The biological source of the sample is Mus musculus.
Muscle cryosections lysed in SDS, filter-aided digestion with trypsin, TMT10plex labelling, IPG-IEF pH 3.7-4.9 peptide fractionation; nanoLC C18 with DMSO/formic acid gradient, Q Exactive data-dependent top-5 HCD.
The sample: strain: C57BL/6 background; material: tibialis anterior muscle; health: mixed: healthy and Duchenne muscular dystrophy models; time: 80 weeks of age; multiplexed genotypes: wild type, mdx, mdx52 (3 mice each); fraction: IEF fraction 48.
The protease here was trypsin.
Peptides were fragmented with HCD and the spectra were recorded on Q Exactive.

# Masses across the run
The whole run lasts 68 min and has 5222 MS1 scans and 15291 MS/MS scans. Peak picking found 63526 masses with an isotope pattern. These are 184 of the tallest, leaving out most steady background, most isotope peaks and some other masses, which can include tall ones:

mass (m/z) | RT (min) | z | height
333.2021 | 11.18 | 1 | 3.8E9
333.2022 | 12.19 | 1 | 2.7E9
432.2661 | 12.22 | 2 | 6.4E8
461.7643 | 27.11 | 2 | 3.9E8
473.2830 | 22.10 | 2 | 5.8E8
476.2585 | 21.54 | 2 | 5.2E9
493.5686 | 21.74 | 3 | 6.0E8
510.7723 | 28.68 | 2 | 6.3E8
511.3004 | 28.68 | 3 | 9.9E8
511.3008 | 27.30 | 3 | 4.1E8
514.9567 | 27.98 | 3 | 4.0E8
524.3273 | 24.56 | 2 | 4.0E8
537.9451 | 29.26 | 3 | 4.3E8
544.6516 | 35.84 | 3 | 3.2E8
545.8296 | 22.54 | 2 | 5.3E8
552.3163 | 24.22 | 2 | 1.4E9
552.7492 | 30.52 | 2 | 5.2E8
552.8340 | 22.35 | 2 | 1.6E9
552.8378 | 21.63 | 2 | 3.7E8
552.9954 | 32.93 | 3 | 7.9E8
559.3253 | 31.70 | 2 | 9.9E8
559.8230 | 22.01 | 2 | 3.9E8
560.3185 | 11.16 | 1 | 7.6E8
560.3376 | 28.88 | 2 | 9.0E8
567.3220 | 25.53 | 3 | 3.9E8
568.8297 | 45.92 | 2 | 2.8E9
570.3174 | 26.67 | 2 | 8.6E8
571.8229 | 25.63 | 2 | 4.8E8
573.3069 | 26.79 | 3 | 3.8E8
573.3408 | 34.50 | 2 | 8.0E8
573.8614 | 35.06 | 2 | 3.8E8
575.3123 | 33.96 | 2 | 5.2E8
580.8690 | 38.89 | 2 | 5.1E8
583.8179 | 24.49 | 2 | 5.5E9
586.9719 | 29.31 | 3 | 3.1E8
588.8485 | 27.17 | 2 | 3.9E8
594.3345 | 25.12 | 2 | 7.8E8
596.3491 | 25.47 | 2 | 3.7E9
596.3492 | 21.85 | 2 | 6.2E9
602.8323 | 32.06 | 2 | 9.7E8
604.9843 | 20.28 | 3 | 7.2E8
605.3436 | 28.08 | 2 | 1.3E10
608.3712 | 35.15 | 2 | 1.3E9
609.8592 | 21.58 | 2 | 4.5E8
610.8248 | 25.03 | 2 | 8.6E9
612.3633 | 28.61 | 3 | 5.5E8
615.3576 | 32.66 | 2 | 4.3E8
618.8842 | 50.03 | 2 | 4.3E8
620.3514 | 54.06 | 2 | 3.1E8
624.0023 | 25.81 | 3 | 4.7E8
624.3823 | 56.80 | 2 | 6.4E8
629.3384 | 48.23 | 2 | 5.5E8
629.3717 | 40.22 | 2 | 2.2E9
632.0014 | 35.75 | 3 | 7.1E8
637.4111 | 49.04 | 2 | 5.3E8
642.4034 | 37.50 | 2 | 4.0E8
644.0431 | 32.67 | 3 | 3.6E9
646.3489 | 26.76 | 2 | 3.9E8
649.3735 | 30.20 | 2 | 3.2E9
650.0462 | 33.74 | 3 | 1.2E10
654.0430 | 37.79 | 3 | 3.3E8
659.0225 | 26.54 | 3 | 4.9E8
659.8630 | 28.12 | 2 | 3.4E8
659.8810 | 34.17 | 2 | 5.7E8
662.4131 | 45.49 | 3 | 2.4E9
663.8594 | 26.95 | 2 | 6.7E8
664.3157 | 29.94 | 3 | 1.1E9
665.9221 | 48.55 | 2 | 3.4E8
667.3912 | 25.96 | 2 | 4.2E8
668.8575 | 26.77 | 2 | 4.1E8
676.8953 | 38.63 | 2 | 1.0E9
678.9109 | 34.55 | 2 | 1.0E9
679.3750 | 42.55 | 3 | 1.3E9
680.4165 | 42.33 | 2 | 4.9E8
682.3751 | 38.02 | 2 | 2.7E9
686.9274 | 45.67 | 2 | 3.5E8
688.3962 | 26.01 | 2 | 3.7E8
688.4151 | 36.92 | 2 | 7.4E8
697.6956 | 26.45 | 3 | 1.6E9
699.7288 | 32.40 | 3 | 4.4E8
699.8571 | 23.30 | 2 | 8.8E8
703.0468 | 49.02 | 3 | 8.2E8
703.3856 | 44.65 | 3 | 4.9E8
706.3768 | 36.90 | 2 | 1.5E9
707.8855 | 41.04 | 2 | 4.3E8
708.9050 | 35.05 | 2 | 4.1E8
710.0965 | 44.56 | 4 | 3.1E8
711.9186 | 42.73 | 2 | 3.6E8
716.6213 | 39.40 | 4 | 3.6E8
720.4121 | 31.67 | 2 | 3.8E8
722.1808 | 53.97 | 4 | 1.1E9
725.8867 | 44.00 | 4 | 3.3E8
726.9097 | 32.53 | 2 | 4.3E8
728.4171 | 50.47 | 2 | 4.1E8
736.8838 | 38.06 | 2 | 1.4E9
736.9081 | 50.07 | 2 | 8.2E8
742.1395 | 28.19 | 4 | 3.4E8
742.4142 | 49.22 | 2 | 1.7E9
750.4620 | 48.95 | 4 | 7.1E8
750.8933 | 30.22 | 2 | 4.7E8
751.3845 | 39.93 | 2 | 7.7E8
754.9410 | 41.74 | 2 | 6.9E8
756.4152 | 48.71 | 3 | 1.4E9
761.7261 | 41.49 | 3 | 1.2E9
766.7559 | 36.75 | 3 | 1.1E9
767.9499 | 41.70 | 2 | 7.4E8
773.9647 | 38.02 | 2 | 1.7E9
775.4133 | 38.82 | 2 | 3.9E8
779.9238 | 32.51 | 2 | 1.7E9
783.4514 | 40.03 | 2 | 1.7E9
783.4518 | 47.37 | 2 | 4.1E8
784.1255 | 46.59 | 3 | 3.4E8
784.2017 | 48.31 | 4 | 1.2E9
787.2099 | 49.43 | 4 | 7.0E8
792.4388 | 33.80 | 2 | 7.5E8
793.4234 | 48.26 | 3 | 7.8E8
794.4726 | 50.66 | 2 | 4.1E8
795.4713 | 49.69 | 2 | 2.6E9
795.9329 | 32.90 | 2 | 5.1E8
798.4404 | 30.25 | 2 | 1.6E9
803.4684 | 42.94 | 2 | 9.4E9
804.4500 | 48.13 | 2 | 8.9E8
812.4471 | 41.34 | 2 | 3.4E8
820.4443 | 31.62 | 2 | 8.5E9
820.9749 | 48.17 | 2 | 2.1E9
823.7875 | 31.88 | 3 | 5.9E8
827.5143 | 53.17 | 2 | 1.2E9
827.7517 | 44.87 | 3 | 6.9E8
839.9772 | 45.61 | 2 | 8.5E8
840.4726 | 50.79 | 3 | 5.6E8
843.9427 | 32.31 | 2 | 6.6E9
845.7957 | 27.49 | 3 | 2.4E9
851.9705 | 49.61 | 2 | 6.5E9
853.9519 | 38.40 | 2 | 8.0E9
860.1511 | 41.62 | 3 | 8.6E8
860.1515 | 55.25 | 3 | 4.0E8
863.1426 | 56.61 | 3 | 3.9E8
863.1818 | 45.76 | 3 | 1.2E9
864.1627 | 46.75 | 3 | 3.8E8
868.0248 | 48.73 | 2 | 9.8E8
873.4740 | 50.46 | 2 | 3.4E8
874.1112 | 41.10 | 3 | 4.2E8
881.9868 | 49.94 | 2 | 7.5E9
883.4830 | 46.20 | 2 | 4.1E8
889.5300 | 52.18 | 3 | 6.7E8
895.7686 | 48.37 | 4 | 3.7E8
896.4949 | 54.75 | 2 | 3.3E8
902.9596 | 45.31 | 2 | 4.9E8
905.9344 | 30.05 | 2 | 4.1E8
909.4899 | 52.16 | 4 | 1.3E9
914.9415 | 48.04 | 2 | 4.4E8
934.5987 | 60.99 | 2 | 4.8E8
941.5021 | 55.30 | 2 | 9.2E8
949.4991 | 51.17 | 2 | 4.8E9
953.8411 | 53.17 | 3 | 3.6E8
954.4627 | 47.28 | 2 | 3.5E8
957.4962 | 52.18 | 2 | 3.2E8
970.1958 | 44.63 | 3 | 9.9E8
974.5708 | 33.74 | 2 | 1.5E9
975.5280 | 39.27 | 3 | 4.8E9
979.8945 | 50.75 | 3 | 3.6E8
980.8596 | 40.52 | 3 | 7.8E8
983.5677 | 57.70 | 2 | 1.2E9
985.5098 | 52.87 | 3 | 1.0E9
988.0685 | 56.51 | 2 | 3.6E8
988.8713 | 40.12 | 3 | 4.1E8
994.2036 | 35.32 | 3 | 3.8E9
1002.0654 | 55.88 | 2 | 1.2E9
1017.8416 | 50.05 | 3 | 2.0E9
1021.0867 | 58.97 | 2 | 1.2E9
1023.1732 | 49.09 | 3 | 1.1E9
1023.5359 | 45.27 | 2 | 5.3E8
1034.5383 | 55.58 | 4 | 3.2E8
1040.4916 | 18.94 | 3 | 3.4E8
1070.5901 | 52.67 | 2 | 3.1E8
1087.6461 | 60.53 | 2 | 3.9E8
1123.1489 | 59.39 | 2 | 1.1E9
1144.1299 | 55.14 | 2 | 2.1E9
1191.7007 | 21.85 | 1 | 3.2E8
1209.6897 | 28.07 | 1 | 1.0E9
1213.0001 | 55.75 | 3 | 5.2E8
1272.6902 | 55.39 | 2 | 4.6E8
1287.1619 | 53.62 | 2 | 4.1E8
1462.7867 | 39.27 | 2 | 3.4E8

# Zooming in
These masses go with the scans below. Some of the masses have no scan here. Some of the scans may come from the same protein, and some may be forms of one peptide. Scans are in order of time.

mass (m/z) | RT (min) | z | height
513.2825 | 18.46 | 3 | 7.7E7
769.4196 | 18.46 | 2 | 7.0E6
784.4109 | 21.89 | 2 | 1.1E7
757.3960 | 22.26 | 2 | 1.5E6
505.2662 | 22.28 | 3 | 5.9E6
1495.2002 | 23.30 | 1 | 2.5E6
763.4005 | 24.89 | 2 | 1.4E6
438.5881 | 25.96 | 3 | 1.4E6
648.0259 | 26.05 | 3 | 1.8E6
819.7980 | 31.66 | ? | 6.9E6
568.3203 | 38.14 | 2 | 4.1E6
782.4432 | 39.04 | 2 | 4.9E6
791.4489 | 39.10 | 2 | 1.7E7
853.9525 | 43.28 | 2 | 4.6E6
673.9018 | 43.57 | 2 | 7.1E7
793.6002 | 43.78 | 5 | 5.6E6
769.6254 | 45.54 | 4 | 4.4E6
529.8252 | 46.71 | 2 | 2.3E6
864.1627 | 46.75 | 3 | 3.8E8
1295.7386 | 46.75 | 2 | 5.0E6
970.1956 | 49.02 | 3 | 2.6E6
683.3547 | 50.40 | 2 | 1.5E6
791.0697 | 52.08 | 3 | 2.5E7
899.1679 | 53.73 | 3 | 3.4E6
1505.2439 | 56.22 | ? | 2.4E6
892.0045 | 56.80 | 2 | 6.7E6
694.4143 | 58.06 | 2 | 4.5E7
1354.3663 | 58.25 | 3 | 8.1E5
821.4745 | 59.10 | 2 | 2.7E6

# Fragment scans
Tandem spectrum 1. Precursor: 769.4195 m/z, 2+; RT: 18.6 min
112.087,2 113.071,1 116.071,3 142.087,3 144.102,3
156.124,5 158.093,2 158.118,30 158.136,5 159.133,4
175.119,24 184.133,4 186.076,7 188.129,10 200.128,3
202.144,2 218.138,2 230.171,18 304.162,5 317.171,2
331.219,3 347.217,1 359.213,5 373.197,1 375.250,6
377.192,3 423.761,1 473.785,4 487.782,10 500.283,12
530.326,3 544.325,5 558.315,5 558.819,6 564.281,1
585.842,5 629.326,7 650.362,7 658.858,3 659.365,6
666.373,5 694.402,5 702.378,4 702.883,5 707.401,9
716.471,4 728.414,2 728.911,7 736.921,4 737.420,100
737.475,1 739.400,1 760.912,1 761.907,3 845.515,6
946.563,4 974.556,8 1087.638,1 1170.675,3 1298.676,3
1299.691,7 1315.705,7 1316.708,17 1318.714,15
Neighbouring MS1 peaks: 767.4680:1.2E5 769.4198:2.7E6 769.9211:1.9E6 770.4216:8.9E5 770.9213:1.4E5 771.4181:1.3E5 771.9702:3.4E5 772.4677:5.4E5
Identified fragments:
y(1): 175.119
y(2): 304.162
y(4): 564.281
b(1): 359.213
b(2): 716.471
b(3): 845.515
b(4): 974.556
b(4)^2+: 487.782
b(5): 1087.638
b(5)^2+: 544.325
y(1)-NH3: 158.093
y(4)-CH4SO: 500.283
y(5)-CH4SO: 629.326
b(6)-CH4SO: 1170.675
a(1): 331.219
a(4): 946.563
p-CH4SO^2+: 737.420
p-NH3^2+: 760.912
immonium R-NH3: 112.087
cleaved tag: 230.171
Candidates, best first:
- (tmt)-EK(tmt)EELM(ox)ER (confidence 99%)
Protein: Radixin (Rdx, P26043)

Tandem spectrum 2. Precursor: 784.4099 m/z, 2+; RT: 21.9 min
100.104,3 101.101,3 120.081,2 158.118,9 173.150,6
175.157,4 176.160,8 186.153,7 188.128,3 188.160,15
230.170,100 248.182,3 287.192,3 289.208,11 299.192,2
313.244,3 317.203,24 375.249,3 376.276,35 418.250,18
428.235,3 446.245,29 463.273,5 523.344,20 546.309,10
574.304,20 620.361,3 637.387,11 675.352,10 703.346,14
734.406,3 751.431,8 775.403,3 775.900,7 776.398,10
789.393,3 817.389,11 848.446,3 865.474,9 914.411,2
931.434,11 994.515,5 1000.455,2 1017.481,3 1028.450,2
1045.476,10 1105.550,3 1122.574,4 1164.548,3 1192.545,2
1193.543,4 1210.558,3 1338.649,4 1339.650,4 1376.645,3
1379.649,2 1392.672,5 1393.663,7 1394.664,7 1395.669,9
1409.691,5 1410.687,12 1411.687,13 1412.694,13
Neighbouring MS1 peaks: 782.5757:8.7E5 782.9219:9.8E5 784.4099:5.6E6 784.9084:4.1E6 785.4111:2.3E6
Identified fragments:
y(1): 376.276
y(2): 523.344
y(3): 637.387
y(4): 751.431
y(5): 865.474
y(6): 994.515
y(7): 1122.574
b(1): 317.203
b(2): 446.245
b(3): 574.304
b(4): 703.346
b(5): 817.389
b(6): 931.434
b(7): 1045.476
b(8): 1192.545
y(3)-NH3: 620.361
y(4)-NH3: 734.406
y(5)-NH3: 848.446
y(7)-NH3: 1105.550
b(2)-H2O: 428.235
b(6)-NH3: 914.411
b(7)-NH3: 1028.450
a(1): 289.208
a(2): 418.250
a(3): 546.309
a(4): 675.352
a(5): 789.393
a(7): 1017.481
a(8): 1164.548
p-H2O^2+: 775.403
p-NH3^2+: 775.900
immonium F: 120.081
cleaved tag: 230.170
p-NH3^2+ M+1: 776.398
Candidates, best first:
- (tmt)-SEQENNNFK(tmt) (confidence 99%)
Protein: Microtubule-associated protein (Map4, A0A0G2JFH2)

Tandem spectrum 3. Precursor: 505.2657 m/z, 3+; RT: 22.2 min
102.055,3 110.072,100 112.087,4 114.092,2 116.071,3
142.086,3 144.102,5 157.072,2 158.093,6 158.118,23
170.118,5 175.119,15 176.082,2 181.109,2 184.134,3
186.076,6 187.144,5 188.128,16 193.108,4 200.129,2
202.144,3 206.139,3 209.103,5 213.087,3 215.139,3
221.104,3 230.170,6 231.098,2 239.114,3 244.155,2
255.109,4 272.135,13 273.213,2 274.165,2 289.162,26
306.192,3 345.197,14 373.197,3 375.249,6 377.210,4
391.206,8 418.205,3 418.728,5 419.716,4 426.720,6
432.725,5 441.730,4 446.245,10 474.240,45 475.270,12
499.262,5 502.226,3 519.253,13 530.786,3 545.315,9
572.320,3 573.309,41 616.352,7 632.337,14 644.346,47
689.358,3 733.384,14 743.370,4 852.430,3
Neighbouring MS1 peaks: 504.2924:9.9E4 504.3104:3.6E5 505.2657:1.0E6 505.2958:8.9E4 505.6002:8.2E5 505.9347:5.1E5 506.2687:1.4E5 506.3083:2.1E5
Identified fragments:
y(1): 175.119
y(2): 289.162
y(3): 418.205
y(4): 519.253
y(5): 632.337
y(6): 733.384
b(1): 345.197
b(2): 474.240
b(3): 573.309
b(4): 644.346
b(5)^2+: 391.206
b(6)^2+: 441.730
y(1)-NH3: 158.093
y(2)-NH3: 272.135
y(4)-NH3: 502.226
y(7)-H2O: 852.430
y(7)-H2O^2+: 426.720
b(6)-H2O^2+: 432.725
a(2): 446.245
a(3): 545.315
a(4): 616.352
p-H2O^3+: 499.262
AH-CO internal: 181.109
TL-CO internal: 187.144
AH internal: 209.103
TE-H2O internal: 213.087
TL internal: 215.139
HT-H2O internal: 221.104
TE internal: 231.098
HT internal: 239.114
immonium E: 102.055
immonium H: 110.072
immonium R-NH3: 112.087
cleaved tag: 230.170
Candidates, best first:
- (tmt)-DEVAHTLTENR (confidence 99%)
Protein: RAC-alpha serine/threonine-protein kinase (Akt1, P31750)

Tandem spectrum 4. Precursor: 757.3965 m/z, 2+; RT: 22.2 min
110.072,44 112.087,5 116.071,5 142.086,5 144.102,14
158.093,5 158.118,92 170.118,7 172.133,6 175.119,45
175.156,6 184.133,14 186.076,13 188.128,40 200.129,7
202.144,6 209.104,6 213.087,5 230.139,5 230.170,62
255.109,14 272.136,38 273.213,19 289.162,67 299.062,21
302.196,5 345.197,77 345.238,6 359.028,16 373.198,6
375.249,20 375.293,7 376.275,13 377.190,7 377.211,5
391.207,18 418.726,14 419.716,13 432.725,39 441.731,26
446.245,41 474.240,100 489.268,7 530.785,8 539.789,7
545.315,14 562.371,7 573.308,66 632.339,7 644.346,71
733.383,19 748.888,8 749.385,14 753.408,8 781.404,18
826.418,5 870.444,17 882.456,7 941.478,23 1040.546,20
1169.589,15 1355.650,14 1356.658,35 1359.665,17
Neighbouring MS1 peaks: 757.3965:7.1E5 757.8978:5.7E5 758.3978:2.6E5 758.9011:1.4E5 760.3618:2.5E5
The same neutral mass as scan 3, at another charge and at about the same time. Recurring here: that scan's b(3), b(4), b(5)^2+, b(6)^2+, y(1), y(2), y(5) and y(6).
Identified fragments:
y(1): 175.119
y(2): 289.162
y(5): 632.339
y(6): 733.383
y(7): 870.444
y(8): 941.478
y(9): 1040.546
y(10): 1169.589
b(1): 345.197
b(2): 474.240
b(3): 573.308
b(4): 644.346
b(5): 781.404
b(5)^2+: 391.207
b(6): 882.456
b(6)^2+: 441.731
y(1)-NH3: 158.093
y(2)-NH3: 272.136
b(6)-H2O^2+: 432.725
b(7)-H2O^2+: 489.268
b(8)-H2O^2+: 539.789
a(2): 446.245
a(3): 545.315
a(5): 753.408
p-NH3^2+: 748.888
AH internal: 209.104
immonium H: 110.072
immonium R-NH3: 112.087
cleaved tag: 230.170
p-NH3^2+ M+1: 749.385
Candidates, best first:
- (tmt)-DEVAHTLTENR (confidence 99%)
Protein: RAC-alpha serine/threonine-protein kinase (Akt1, P31750)

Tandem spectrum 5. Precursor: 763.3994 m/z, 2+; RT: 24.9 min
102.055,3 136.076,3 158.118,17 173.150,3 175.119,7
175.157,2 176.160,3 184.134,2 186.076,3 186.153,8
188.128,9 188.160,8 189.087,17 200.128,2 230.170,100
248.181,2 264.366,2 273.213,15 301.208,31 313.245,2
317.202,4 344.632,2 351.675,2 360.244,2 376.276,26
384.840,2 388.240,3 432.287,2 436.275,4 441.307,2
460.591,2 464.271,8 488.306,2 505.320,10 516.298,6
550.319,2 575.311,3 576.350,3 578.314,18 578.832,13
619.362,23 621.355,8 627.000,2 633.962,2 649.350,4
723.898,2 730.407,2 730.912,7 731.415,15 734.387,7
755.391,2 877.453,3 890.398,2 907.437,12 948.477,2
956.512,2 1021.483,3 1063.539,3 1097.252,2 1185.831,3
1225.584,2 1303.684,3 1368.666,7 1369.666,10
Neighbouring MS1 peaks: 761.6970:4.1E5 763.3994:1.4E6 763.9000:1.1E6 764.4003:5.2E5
Identified fragments:
y(1): 376.276
y(2): 505.320
y(3): 619.362
y(4): 734.387
y(5): 877.453
y(6): 948.477
y(8): 1225.584
b(1): 301.208
b(2): 464.271
b(3): 578.314
b(4): 649.350
b(6): 907.437
b(7): 1021.483
a(1): 273.213
a(2): 436.275
a(3): 550.319
a(4): 621.355
immonium E: 102.055
immonium Y: 136.076
cleaved tag: 230.170
Candidates, best first:
- (tmt)-AYNAE(me)DNEK(tmt) (confidence 90%)
Protein: CXXC motif containing zinc binding protein (Czib, Q8BHG2)

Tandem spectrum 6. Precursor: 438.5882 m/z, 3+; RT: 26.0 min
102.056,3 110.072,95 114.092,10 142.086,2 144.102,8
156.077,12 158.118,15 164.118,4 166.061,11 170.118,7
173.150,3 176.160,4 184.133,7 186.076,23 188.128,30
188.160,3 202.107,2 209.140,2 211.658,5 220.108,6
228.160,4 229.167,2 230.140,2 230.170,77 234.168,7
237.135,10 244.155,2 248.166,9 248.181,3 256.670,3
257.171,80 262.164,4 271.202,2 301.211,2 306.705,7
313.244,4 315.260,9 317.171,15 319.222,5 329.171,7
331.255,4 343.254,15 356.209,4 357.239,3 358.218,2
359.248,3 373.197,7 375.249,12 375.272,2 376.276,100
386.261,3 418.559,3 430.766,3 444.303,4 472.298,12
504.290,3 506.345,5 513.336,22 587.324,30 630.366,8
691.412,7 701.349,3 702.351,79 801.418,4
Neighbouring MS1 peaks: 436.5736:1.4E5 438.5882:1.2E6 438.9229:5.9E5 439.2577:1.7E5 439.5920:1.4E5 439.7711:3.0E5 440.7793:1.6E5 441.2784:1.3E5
Identified fragments:
y(1): 376.276
y(2): 513.336
y(2)^2+: 257.171
y(3)^2+: 306.705
b(1): 343.254
b(2): 472.298
b(3): 587.324
b(4): 702.351
b(5): 801.418
y(1)-NH3: 359.248
a(1): 315.260
a(2): 444.303
VH-CO internal: 209.140
VH internal: 237.135
immonium E: 102.056
immonium H: 110.072
cleaved tag: 230.170
Candidates, best first:
- (tmt)-LEDDVHK(tmt) (confidence 99%)
Protein: G kinase-anchoring protein 1 (Gkap1, Q9JMB0) (or a close relative)

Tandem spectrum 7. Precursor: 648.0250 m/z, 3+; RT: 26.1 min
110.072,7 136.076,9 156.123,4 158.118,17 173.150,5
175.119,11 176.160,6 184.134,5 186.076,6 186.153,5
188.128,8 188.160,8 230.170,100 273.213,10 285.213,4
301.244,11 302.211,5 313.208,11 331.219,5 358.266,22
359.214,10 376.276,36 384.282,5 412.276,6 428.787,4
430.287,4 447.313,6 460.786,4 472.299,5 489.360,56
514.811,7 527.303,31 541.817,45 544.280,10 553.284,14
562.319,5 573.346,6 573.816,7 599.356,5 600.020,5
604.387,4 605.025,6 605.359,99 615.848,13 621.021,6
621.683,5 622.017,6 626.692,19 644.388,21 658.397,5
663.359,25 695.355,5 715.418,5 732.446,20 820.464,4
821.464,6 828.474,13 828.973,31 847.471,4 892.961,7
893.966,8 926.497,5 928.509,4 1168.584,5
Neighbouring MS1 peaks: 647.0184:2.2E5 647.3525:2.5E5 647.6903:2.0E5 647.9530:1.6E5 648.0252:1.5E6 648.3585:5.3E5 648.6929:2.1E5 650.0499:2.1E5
Identified fragments:
y(1): 376.276
y(2): 489.360
y(3): 604.387
y(4): 732.446
y(5): 847.471
y(1)-H2O: 358.266
y(4)-NH3: 715.418
b(2)-CH4SO: 412.276
b(3)-CH4SO: 527.303
p-CH4SO^3+: 626.692
cleaved tag: 230.170
Candidates, best first:
- (tmt)-M(ox)VDK(tmt)M(ox)DQDLK(tmt) (confidence 90%)
Protein: Synaptosomal-associated protein 29 (Snap29, Q9ERB0)

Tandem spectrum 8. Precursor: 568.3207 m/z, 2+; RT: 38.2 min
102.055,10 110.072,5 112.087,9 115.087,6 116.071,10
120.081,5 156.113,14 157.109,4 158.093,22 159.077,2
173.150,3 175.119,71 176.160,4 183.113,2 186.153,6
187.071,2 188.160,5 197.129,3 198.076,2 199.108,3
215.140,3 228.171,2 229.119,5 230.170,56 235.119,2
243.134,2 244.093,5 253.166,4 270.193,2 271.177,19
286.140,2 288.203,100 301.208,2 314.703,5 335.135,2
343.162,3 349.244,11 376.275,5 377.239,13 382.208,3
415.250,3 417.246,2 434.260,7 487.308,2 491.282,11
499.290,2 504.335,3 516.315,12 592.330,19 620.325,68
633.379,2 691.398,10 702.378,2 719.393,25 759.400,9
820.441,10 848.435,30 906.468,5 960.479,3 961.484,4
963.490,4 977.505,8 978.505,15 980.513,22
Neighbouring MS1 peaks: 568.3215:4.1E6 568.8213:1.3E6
Identified fragments:
y(1): 175.119
y(2): 288.203
y(3): 417.246
y(4): 516.315
y(6): 702.378
y(7): 759.400
b(1): 377.239
b(2): 434.260
b(3): 491.282
b(4): 620.325
b(5): 719.393
b(6): 848.435
y(1)-H2O: 157.109
y(1)-NH3: 158.093
y(2)-H2O: 270.193
y(2)-NH3: 271.177
y(4)-NH3: 499.290
a(1): 349.244
a(4): 592.330
a(5): 691.398
a(6): 820.441
GE-CO internal: 159.077
GE internal: 187.071
EL-CO internal: 215.140
EV internal: 229.119
EL internal: 243.134
GGE internal: 244.093
GEV internal: 286.140
GGEV internal: 343.162
immonium E: 102.055
immonium R-NH3: 112.087
immonium F: 120.081
cleaved tag: 230.170
Candidates, best first:
- (tmt)-FGGEVELR (confidence 99%)
Protein: Ribose-5-phosphate isomerase (Rpia, P47968)

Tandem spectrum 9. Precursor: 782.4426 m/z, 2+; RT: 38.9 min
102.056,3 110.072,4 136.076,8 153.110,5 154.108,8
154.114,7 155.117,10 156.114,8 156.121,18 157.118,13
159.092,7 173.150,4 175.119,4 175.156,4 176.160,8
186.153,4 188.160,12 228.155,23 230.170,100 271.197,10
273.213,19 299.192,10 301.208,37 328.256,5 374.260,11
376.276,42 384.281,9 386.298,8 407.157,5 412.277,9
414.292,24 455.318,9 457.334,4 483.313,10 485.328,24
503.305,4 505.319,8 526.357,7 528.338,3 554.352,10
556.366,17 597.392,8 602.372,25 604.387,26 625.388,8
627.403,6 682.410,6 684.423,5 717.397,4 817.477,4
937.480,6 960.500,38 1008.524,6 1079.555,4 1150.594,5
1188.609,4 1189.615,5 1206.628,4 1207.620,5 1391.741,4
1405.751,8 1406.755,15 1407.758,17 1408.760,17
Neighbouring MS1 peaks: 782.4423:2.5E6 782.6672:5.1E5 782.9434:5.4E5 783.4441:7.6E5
Identified fragments:
y(1): 376.276
y(2): 505.319
y(3): 604.387
b(1): 299.192
b(2): 412.277
b(3): 483.313
b(4): 554.352
b(5): 625.388
b(6): 682.410
b(8): 960.500
b(10): 1188.609
a(1): 271.197
a(2): 384.281
a(3): 455.318
a(4): 526.357
a(5): 597.392
AGYD internal: 407.157
immonium E: 102.056
immonium Y: 136.076
cleaved tag: 230.170
b(10) M+1: 1189.615
Candidates, best first:
- (tmt)-S(-h2o)LAAAGYDVEK(tmt) (confidence 90%)
Protein: Histone H1.1 (H1-1, P43275)

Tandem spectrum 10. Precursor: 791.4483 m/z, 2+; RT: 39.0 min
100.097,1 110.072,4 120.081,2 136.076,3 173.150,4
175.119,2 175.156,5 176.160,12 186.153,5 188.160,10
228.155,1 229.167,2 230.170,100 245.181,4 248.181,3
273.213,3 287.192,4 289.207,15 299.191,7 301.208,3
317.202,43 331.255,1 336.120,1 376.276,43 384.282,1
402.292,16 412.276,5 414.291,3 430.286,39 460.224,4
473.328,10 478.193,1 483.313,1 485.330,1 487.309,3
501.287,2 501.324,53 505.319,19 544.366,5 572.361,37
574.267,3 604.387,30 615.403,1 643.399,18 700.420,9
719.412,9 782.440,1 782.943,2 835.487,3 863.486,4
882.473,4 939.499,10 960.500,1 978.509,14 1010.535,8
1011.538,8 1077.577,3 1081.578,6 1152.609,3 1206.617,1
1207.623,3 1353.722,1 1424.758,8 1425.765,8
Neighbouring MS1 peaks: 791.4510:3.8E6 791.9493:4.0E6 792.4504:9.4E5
Relative to scan 9, the neutral mass is about 18.01 Da heavier. The peaks in common include that scan's y(1), y(2) and y(3). Shifted by that mass: that scan's b(1) to 317.202, b(2) to 430.286, b(3) to 501.324, b(4) to 572.361, b(5) to 643.399.
Identified fragments:
y(1): 376.276
y(2): 505.319
y(3): 604.387
y(4): 719.412
y(5): 882.473
y(6): 939.499
y(7): 1010.535
y(8): 1081.578
y(9): 1152.609
b(1): 317.202
b(2): 430.286
b(3): 501.324
b(4): 572.361
b(5): 643.399
b(6): 700.420
b(7): 863.486
b(8): 978.509
b(9): 1077.577
b(10): 1206.617
y(2)-H2O: 487.309
b(2)-H2O: 412.276
b(3)-H2O: 483.313
b(8)-H2O: 960.500
a(1): 289.207
a(2): 402.292
a(3): 473.328
a(4): 544.366
a(5): 615.403
a(7): 835.487
p-H2O^2+: 782.440
p-NH3^2+: 782.943
GYD internal: 336.120
immonium Y: 136.076
cleaved tag: 230.170
y(7) M+1: 1011.538
Candidates, best first:
- (tmt)-SLAAAGYDVEK(tmt) (confidence 99%)
Protein: Histone H1.1 (H1-1, P43275)

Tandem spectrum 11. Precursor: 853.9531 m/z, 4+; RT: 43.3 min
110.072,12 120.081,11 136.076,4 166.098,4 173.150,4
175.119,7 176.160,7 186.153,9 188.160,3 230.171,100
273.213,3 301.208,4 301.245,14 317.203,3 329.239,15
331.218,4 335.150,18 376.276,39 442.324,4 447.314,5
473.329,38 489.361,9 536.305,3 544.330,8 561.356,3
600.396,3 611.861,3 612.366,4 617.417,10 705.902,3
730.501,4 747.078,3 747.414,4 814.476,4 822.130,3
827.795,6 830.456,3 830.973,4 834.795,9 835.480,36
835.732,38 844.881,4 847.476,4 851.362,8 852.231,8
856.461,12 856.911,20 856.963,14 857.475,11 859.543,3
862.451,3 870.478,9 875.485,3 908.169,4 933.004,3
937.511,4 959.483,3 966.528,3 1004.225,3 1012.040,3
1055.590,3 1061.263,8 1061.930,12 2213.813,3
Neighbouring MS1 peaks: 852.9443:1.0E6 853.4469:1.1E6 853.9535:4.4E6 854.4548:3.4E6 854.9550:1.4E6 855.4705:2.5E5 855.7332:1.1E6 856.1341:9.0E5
Identified fragments: none made
Candidates, best first: unassigned

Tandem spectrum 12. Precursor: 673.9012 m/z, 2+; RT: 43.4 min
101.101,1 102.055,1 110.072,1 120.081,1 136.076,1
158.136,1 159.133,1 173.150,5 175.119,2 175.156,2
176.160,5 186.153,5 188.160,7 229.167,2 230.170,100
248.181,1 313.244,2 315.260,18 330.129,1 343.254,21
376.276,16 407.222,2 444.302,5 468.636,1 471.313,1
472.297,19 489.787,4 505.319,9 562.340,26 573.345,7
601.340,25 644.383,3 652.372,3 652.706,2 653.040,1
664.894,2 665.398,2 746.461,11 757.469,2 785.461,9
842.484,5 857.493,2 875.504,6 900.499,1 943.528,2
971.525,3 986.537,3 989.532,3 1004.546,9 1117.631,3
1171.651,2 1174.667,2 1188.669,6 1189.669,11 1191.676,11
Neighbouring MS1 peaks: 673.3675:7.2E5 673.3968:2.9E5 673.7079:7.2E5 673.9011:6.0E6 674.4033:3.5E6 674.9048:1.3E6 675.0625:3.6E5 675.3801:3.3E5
Identified fragments:
y(1): 376.276
y(2): 505.319
y(4): 746.461
y(5): 875.504
y(6): 1004.546
b(1): 343.254
b(2): 472.297
b(3): 601.340
b(5): 842.484
b(6): 971.525
y(5)-H2O: 857.493
y(6)-H2O: 986.537
a(1): 315.260
a(2): 444.302
a(3): 573.345
a(6): 943.528
p-H2O^2+: 664.894
immonium E: 102.055
cleaved tag: 230.170
p-H2O^2+ M+1: 665.398
Candidates, best first:
- (tmt)-LEEQLEK(tmt) (confidence 80%)
- (tmt)-LEEQIEK(tmt) (confidence 15%)
Protein: Citron Rho-interacting kinase (Cit, P49025) (or a close relative)

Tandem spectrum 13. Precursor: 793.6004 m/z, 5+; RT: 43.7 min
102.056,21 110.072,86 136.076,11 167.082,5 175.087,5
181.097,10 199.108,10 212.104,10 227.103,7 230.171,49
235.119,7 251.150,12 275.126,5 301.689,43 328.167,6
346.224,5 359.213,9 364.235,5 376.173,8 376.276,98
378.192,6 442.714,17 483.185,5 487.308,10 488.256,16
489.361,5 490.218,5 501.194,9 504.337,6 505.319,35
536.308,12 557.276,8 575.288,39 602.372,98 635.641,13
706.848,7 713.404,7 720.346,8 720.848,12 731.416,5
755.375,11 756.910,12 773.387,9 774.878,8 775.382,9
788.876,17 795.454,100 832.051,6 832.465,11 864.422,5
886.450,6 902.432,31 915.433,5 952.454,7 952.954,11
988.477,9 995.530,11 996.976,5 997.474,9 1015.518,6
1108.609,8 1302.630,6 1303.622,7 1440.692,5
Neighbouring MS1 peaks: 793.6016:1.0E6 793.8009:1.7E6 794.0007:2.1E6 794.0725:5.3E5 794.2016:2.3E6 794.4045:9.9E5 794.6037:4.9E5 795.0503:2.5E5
Identified fragments:
y(1): 376.276
y(2): 505.319
y(3): 602.372
y(3)^2+: 301.689
y(4): 731.416
y(5): 832.465
y(6): 995.530
y(7): 1108.609
b(1): 359.213
b(2): 488.256
b(3): 575.288
b(5): 773.387
b(6): 902.432
b(7): 1015.518
b(10): 1302.630
b(11)^2+: 720.346
b(12)^2+: 788.876
b(16)^2+: 996.976
b(22)^2+: 1303.622
y(2)-H2O: 487.308
y(4)-H2O: 713.404
b(3)-H2O: 557.276
b(5)-H2O: 755.375
b(15)-H2O^2+: 952.454
PT-H2O internal: 181.097
PT internal: 199.108
PN internal: 212.104
EP internal: 227.103
HP internal: 235.119
IH internal: 251.150
HH internal: 275.126
IHL internal: 364.235
PNSSD internal: 501.194
immonium E: 102.056
immonium H: 110.072
immonium Y: 136.076
cleaved tag: 230.171
b(11)^2+ M+1: 720.848
b(15)-H2O^2+ M+1: 952.954
b(16)^2+ M+1: 997.474
Candidates, best first:
- (tmt)-EESPTELESAHHPFTAPNSSDIHLLYTEPEK(tmt) (confidence 99%)
Protein: Aspartate--tRNA ligase, mitochondrial (Dars2, Q8BIP0)

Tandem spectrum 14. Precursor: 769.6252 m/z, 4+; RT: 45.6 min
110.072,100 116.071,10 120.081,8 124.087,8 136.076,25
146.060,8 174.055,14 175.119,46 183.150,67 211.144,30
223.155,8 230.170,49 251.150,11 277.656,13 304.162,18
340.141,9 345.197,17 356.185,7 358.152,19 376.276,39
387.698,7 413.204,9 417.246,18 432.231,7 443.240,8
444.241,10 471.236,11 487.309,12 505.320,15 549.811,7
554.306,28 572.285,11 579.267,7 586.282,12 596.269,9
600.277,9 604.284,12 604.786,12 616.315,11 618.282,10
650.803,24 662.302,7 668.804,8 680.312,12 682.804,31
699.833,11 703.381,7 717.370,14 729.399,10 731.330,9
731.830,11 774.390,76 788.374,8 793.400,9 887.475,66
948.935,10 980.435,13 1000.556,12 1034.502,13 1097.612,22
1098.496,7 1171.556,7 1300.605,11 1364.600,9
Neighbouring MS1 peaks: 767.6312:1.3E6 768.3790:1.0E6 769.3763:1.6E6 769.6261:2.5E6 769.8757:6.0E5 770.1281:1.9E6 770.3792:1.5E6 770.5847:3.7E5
Identified fragments: none made
Candidates, best first: no confident match

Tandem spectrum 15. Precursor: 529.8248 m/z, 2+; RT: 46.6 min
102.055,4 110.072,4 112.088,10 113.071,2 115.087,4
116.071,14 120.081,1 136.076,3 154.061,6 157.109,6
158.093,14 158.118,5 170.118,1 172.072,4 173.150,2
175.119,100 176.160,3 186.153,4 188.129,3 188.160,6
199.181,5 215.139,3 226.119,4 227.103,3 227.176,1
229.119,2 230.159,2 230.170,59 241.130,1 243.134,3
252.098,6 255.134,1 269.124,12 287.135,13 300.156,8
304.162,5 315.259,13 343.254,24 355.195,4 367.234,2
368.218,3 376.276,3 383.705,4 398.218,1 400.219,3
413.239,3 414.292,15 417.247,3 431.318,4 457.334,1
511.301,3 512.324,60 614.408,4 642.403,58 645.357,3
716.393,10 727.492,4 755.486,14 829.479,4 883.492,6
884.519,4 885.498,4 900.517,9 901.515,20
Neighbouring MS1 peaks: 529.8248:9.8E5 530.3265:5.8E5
Identified fragments:
y(1): 175.119
y(2): 304.162
y(3): 417.247
y(5): 645.357
y(6): 716.393
b(1): 343.254
b(2): 414.292
b(4): 642.403
b(5): 755.486
y(1)-H2O: 157.109
y(1)-NH3: 158.093
y(2)-NH3: 287.135
y(3)-NH3: 400.219
y(4)-H2O: 512.324
a(1): 315.259
a(4): 614.408
a(5): 727.492
LI-CO internal: 199.181
IE-CO internal: 215.139
LI internal: 227.176
DL internal: 229.119
IE internal: 243.134
ADL internal: 300.156
ADLI internal: 413.239
immonium E: 102.055
immonium R-NH3: 112.088
cleaved tag: 230.170
Candidates, best first:
- (tmt)-LADLIER (confidence 85%)
- (tmt)-IADIIER (confidence 5%)
Protein: Aldehyde dehydrogenase, mitochondrial (Aldh2, P47738) (or a close relative)

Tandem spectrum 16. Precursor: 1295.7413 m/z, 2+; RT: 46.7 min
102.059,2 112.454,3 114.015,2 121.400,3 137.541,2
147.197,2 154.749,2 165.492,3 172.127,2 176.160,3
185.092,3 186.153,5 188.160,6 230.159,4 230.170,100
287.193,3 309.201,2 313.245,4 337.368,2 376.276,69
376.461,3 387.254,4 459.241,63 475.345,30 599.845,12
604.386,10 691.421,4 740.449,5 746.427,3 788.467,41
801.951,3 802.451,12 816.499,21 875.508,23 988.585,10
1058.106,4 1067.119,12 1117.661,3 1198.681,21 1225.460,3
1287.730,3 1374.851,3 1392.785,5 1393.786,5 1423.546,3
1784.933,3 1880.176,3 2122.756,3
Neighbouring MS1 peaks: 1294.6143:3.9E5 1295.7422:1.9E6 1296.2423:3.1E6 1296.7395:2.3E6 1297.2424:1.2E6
Identified fragments:
y(1): 376.276
y(2): 475.345
y(3): 604.386
y(4): 691.421
y(5): 788.467
y(6): 875.508
y(7): 988.585
y(10): 1392.785
b(1): 287.193
b(3): 459.241
b(4): 816.499
b(8): 1198.681
b(11)^2+: 801.951
y(15)-NH3^2+: 1058.106
SP internal: 185.092
cleaved tag: 230.170
y(10) M+1: 1393.786
Candidates, best first:
- (tmt)-GGDK(tmt)PAVDLYQLSPSEVK(tmt) (confidence 99%)
Protein: Phosphorylase b kinase regulatory subunit beta (Phkb, Q7TSH2)

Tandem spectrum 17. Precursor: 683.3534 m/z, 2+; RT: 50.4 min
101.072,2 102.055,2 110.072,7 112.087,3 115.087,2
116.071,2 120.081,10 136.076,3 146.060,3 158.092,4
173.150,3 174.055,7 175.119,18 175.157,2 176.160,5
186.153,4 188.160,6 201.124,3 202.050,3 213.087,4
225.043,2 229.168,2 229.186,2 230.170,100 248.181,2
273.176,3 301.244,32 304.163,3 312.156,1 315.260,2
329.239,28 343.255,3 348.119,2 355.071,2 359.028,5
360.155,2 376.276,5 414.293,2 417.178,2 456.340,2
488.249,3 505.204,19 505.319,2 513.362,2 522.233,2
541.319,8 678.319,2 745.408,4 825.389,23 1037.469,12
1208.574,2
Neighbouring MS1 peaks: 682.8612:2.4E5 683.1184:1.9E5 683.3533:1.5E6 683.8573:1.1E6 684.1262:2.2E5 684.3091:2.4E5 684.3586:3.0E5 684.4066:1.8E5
Identified fragments:
y(1): 175.119
y(2): 304.163
y(3): 522.233
y(5): 678.319
y(6): 825.389
y(8): 1037.469
b(1): 329.239
b(3): 541.319
b(5): 745.408
y(1)-NH3: 158.092
y(3)-NH3: 505.204
a(1): 301.244
PD internal: 213.087
W(diox)E internal: 348.119
PDF internal: 360.155
PDFG internal: 417.178
immonium E: 102.055
immonium R-NH3: 112.087
immonium F: 120.081
cleaved tag: 230.170
Candidates, best first:
- (tmt)-VPDFGVW(diox)ER (confidence 90%)
Protein: Phosphorylase b kinase regulatory subunit beta (Phkb, Q7TSH2)

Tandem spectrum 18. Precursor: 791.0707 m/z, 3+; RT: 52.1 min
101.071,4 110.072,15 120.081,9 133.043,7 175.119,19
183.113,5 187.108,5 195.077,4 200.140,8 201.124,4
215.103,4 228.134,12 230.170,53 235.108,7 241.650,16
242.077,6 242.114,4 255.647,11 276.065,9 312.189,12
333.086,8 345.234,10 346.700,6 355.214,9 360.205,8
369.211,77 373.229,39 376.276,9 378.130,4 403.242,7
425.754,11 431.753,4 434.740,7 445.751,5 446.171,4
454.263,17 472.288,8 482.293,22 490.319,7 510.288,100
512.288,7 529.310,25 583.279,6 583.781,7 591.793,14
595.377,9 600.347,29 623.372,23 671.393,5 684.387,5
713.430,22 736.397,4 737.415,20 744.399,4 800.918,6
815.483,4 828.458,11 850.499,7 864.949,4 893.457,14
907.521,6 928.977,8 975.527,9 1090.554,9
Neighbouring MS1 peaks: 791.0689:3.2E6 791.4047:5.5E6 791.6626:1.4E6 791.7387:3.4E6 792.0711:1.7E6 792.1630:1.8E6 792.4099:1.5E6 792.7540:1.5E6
Identified fragments:
y(1): 175.119
y(4): 472.288
y(5): 529.310
y(6): 600.347
y(7): 713.430
y(8): 828.458
y(9): 975.527
y(10): 1090.554
b(1): 373.229
b(2): 510.288
b(2)^2+: 255.647
b(3): 623.372
b(3)^2+: 312.189
b(4): 737.415
b(4)^2+: 369.211
b(5): 850.499
b(5)^2+: 425.754
b(6): 907.521
b(6)^2+: 454.263
b(8)^2+: 591.793
y(4)-NH3^2+: 228.134
y(5)-NH3: 512.288
b(4)-H2O^2+: 360.205
b(6)-NH3^2+: 445.751
b(8)-NH3^2+: 583.279
a(1): 345.234
a(2): 482.293
a(3): 595.377
SI-H2O internal: 183.113
DV-CO internal: 187.108
SI internal: 201.124
DV internal: 215.103
GPS internal: 242.114
C(cam)D internal: 276.065
GC(cam)D internal: 333.086
DFD internal: 378.130
LGC(cam)D internal: 446.171
immonium H: 110.072
immonium F: 120.081
immonium C(cam): 133.043
cleaved tag: 230.170
b(8)-NH3^2+ M+1: 583.781
Candidates, best first:
- (tmt)-E(me)HINLGC(cam)DVDFDIAGPSIR (confidence 90%)
Protein: Non-selective voltage-gated ion channel VDAC1 (Vdac1, Q60932)

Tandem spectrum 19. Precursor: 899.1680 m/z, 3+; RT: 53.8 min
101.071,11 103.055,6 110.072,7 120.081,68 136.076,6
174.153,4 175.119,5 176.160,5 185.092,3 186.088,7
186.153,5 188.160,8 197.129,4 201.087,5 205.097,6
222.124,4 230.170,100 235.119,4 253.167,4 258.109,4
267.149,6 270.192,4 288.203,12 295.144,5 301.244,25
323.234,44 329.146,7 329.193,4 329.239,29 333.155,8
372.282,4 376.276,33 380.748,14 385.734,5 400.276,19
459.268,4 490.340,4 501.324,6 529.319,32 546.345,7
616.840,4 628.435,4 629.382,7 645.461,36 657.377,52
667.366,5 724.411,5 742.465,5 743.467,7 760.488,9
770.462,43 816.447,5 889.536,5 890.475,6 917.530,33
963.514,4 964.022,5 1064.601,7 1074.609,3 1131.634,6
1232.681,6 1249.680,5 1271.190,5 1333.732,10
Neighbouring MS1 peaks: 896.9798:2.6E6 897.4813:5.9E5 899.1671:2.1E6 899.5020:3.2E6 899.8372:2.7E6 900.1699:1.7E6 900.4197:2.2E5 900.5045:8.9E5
Identified fragments:
y(1): 376.276
y(3): 645.461
y(3)^2+: 323.234
y(4): 760.488
y(4)^2+: 380.748
y(7): 1074.609
y(8): 1131.634
y(9): 1232.681
y(9)^2+: 616.840
y(10): 1333.732
y(10)^2+: 667.366
y(13)^2+: 816.447
y(15)^2+: 963.514
b(1): 329.239
b(2): 400.276
b(3): 529.319
b(4): 657.377
b(5): 770.462
b(6): 917.530
b(7): 1064.601
b(9): 1249.680
y(3)-NH3: 628.435
y(4)-NH3: 743.467
a(1): 301.244
a(2): 372.282
a(3): 501.324
a(4): 629.382
a(5): 742.465
a(6): 889.536
GQ internal: 186.088
AE internal: 201.087
FG internal: 205.097
EQ internal: 258.109
FF-CO internal: 267.149
LR internal: 270.192
FF internal: 295.144
AEQ internal: 329.146
FGQ internal: 333.155
immonium Q: 101.071
immonium F: 120.081
cleaved tag: 230.170
y(15)^2+ M+1: 964.022
Candidates, best first:
- (tmt)-VAEQLFFGQITTGAQDDLRK(tmt) (confidence 99%)
Protein: Mitochondrial inner membrane m-AAA protease component AFG3L1 (Afg3l1, Q920A7)

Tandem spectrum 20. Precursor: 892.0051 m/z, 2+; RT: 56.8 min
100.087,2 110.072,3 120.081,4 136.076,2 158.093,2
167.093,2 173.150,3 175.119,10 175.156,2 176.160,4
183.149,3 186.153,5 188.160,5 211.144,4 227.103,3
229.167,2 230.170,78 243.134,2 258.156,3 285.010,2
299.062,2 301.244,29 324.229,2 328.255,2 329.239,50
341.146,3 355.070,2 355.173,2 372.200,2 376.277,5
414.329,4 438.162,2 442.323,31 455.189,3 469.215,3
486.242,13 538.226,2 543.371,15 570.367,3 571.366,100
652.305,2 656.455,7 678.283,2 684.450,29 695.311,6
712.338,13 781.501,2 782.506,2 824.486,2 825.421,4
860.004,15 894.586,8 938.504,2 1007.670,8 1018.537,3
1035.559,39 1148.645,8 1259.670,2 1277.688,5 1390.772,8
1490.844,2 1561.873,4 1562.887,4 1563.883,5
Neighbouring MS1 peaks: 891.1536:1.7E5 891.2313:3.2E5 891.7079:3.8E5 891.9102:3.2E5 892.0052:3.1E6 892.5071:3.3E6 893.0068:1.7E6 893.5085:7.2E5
Identified fragments:
y(1): 175.119
b(1): 329.239
b(2): 442.323
b(3): 571.366
b(4): 684.450
b(5): 781.501
b(6): 894.586
b(7): 1007.670
y(1)-NH3: 158.093
y(2)-CH4SO: 258.156
y(3)-CH4SO: 372.200
y(4)-CH4SO: 486.242
y(6)-CH4SO: 712.338
y(7)-CH4SO: 825.421
y(8)-CH4SO: 938.504
y(9)-CH4SO: 1035.559
y(10)-CH4SO: 1148.645
y(11)-CH4SO: 1277.688
y(12)-CH4SO: 1390.772
a(1): 301.244
a(2): 414.329
a(3): 543.371
a(4): 656.455
p-CH4SO^2+: 860.004
IP-CO internal: 183.149
IP internal: 211.144
PE internal: 227.103
LE internal: 243.134
IPL internal: 324.229
PEN internal: 341.146
PENN internal: 455.189
cleaved tag: 230.170
Candidates, best first:
- (tmt)-VLEIPLLPENNM(ox)R (confidence 99%)
Protein: Nuclear factor of activated T-cells, cytoplasmic 1 (Nfatc1, O88942)

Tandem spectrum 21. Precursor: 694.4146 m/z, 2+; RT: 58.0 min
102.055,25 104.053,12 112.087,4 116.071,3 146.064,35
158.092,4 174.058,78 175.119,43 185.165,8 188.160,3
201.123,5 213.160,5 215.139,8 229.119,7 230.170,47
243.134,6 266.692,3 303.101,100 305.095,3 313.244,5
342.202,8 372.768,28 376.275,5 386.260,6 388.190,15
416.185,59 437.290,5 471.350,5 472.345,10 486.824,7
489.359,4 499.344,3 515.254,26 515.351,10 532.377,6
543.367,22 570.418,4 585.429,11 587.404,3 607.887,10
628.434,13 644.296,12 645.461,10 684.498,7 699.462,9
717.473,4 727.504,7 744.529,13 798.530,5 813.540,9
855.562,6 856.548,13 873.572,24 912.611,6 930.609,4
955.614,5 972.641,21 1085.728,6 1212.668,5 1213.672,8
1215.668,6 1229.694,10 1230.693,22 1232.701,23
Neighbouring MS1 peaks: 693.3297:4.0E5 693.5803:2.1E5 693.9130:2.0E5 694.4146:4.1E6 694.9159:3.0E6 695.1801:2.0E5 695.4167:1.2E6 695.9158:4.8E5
Identified fragments:
y(1): 175.119
y(2): 532.377
y(3): 645.461
y(4): 744.529
y(4)^2+: 372.768
y(5): 873.572
y(5)^2+: 437.290
y(6): 972.641
y(6)^2+: 486.824
y(7): 1085.728
y(7)^2+: 543.367
y(8)^2+: 607.887
b(1): 174.058
b(2): 303.101
b(3): 416.185
b(4): 515.254
b(5): 644.296
y(1)-NH3: 158.092
y(2)-NH3: 515.351
y(3)-NH3: 628.434
y(4)-NH3: 727.504
y(5)-H2O: 855.562
y(5)-NH3: 856.548
y(6)-NH3: 955.614
a(1): 146.064
a(3): 388.190
LV-CO internal: 185.165
VE-CO internal: 201.123
LV internal: 213.160
EL-CO internal: 215.139
VE internal: 229.119
EL internal: 243.134
ELV internal: 342.202
LK(tmt) internal: 471.350
VLK(tmt) internal: 570.418
EVLK(tmt) internal: 699.462
immonium E: 102.055
immonium M: 104.053
immonium R-NH3: 112.087
cleaved tag: 230.170
Candidates, best first:
- (ac)-MELVEVLK(tmt)R (confidence 99%)
Protein: NADH dehydrogenase [ubiquinone] 1 alpha subcomplex subunit 12 (Ndufa12, Q7TMF3)

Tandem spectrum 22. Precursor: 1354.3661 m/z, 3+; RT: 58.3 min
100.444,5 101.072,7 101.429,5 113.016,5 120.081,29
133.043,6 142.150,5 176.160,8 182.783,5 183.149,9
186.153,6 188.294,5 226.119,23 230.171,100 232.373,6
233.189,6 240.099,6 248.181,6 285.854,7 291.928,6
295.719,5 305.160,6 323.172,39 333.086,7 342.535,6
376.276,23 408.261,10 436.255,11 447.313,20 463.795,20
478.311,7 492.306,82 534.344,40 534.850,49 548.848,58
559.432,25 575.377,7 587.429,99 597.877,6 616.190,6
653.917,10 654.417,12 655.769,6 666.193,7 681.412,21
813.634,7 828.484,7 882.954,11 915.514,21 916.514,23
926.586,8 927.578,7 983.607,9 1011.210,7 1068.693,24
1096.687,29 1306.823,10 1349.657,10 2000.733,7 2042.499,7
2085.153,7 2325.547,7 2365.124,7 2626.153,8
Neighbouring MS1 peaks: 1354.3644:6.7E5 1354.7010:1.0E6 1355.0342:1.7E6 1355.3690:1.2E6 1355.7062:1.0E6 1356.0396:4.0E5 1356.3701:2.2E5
Identified fragments:
y(1): 376.276
y(2): 447.313
y(3): 534.344
y(4): 681.412
y(5): 828.484
y(6): 915.514
y(10): 1349.657
b(1): 587.429
b(4): 926.586
b(4)^2+: 463.795
b(5): 983.607
b(5)^2+: 492.306
b(6): 1096.687
b(6)^2+: 548.848
b(8): 1306.823
b(8)^2+: 653.917
a(1): 559.432
a(6): 1068.693
PQ internal: 226.119
PPQ internal: 323.172
C(cam)GD internal: 333.086
LPPQ internal: 436.255
immonium Q: 101.072
immonium F: 120.081
immonium C(cam): 133.043
cleaved tag: 230.171
b(8)^2+ M+1: 654.417
y(6) M+1: 916.514
Candidates, best first:
- (tmt)-K(tmt)PQNGIPLPPQIFNEEQYC(cam)GDFDSFFSAK(tmt) (confidence 90%)
Protein: SH3 domain-binding glutamic acid-rich protein (Sh3bgr, Q9WUZ7)

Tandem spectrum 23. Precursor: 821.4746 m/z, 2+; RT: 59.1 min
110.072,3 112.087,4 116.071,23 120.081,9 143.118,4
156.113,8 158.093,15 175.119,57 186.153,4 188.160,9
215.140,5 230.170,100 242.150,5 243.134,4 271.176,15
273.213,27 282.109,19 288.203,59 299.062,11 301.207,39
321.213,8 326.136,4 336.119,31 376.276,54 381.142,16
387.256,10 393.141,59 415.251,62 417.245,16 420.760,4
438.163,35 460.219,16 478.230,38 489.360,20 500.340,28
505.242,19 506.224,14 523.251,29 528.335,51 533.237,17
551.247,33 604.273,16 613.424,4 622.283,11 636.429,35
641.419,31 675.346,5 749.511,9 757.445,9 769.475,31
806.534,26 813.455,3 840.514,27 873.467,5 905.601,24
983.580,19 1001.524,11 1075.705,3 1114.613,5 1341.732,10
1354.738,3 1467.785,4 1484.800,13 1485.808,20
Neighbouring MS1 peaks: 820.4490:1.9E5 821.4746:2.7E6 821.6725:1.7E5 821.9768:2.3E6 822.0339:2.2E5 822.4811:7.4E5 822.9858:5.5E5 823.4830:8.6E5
Identified fragments:
y(1): 175.119
y(2): 288.203
y(3): 417.245
y(7): 873.467
y(8): 1001.524
y(9): 1114.613
y(11): 1341.732
b(1): 301.207
b(2): 415.251
b(3): 528.335
b(4): 641.419
b(5): 769.475
b(6): 840.514
b(7): 983.580
b(10): 1354.738
y(1)-NH3: 158.093
y(2)-NH3: 271.176
a(1): 273.213
a(2): 387.256
a(3): 500.340
a(4): 613.424
immonium R-NH3: 112.087
cleaved tag: 230.170
Candidates, best first:
- (tmt)-ANLLQAE(me)VE(me)ELR (confidence 85%)
Protein: Myosin-3 (Myh3, P13541)

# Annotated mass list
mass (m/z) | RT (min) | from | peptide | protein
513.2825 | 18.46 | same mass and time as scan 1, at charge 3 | (tmt)-EK(tmt)EELM(ox)ER | Rdx
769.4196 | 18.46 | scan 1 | (tmt)-EK(tmt)EELM(ox)ER | Rdx
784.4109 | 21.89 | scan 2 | (tmt)-SEQENNNFK(tmt) | Map4
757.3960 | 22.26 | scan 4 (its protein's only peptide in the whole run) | (tmt)-DEVAHTLTENR | Akt1 (rests on one peptide)
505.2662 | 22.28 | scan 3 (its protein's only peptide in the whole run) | (tmt)-DEVAHTLTENR | Akt1 (rests on one peptide)
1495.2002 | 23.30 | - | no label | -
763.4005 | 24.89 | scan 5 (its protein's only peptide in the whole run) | (tmt)-AYNAE(me)DNEK(tmt) | Czib (rests on one peptide)
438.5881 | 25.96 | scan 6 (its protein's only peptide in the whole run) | (tmt)-LEDDVHK(tmt) | Gkap1 (or a close relative) (rests on one peptide)
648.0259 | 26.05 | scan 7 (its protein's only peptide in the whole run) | (tmt)-M(ox)VDK(tmt)M(ox)DQDLK(tmt) | Snap29 (rests on one peptide)
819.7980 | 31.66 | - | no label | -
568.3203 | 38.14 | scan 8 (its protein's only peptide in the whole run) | (tmt)-FGGEVELR | Rpia (rests on one peptide)
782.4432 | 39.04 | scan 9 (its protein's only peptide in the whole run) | (tmt)-S(-h2o)LAAAGYDVEK(tmt) | H1-1 (rests on one peptide)
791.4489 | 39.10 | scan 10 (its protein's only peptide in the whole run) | (tmt)-SLAAAGYDVEK(tmt) | H1-1 (rests on one peptide)
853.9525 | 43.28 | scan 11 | no label | -
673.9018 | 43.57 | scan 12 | (tmt)-LEEQLEK(tmt) (I or L uncertain) | Cit (or a close relative)
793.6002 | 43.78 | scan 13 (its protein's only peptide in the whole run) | (tmt)-EESPTELESAHHPFTAPNSSDIHLLYTEPEK(tmt) | Dars2 (rests on one peptide)
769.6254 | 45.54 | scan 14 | no label | -
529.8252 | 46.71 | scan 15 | (tmt)-LADLIER | Aldh2 (or a close relative)
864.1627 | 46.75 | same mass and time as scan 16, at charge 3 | (tmt)-GGDK(tmt)PAVDLYQLSPSEVK(tmt) | Phkb
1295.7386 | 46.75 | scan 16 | (tmt)-GGDK(tmt)PAVDLYQLSPSEVK(tmt) | Phkb
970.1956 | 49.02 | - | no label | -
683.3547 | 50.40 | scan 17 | (tmt)-VPDFGVW(diox)ER | Phkb
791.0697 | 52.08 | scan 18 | (tmt)-E(me)HINLGC(cam)DVDFDIAGPSIR | Vdac1
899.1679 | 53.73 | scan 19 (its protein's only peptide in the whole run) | (tmt)-VAEQLFFGQITTGAQDDLRK(tmt) | Afg3l1 (rests on one peptide)
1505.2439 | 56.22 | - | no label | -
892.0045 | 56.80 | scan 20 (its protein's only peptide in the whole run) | (tmt)-VLEIPLLPENNM(ox)R | Nfatc1 (rests on one peptide)
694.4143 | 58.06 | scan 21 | (ac)-MELVEVLK(tmt)R | Ndufa12
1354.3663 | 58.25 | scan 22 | (tmt)-K(tmt)PQNGIPLPPQIFNEEQYC(cam)GDFDSFFSAK(tmt) | Sh3bgr
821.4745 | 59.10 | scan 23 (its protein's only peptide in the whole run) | (tmt)-ANLLQAE(me)VE(me)ELR | Myh3 (rests on one peptide)

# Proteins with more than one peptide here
- Scans 16 and 17: 2 peptides of Phosphorylase b kinase regulatory subunit beta (Phkb, Q7TSH2). These scans cover residues 207-215 and 883-900 of its 1085 residues.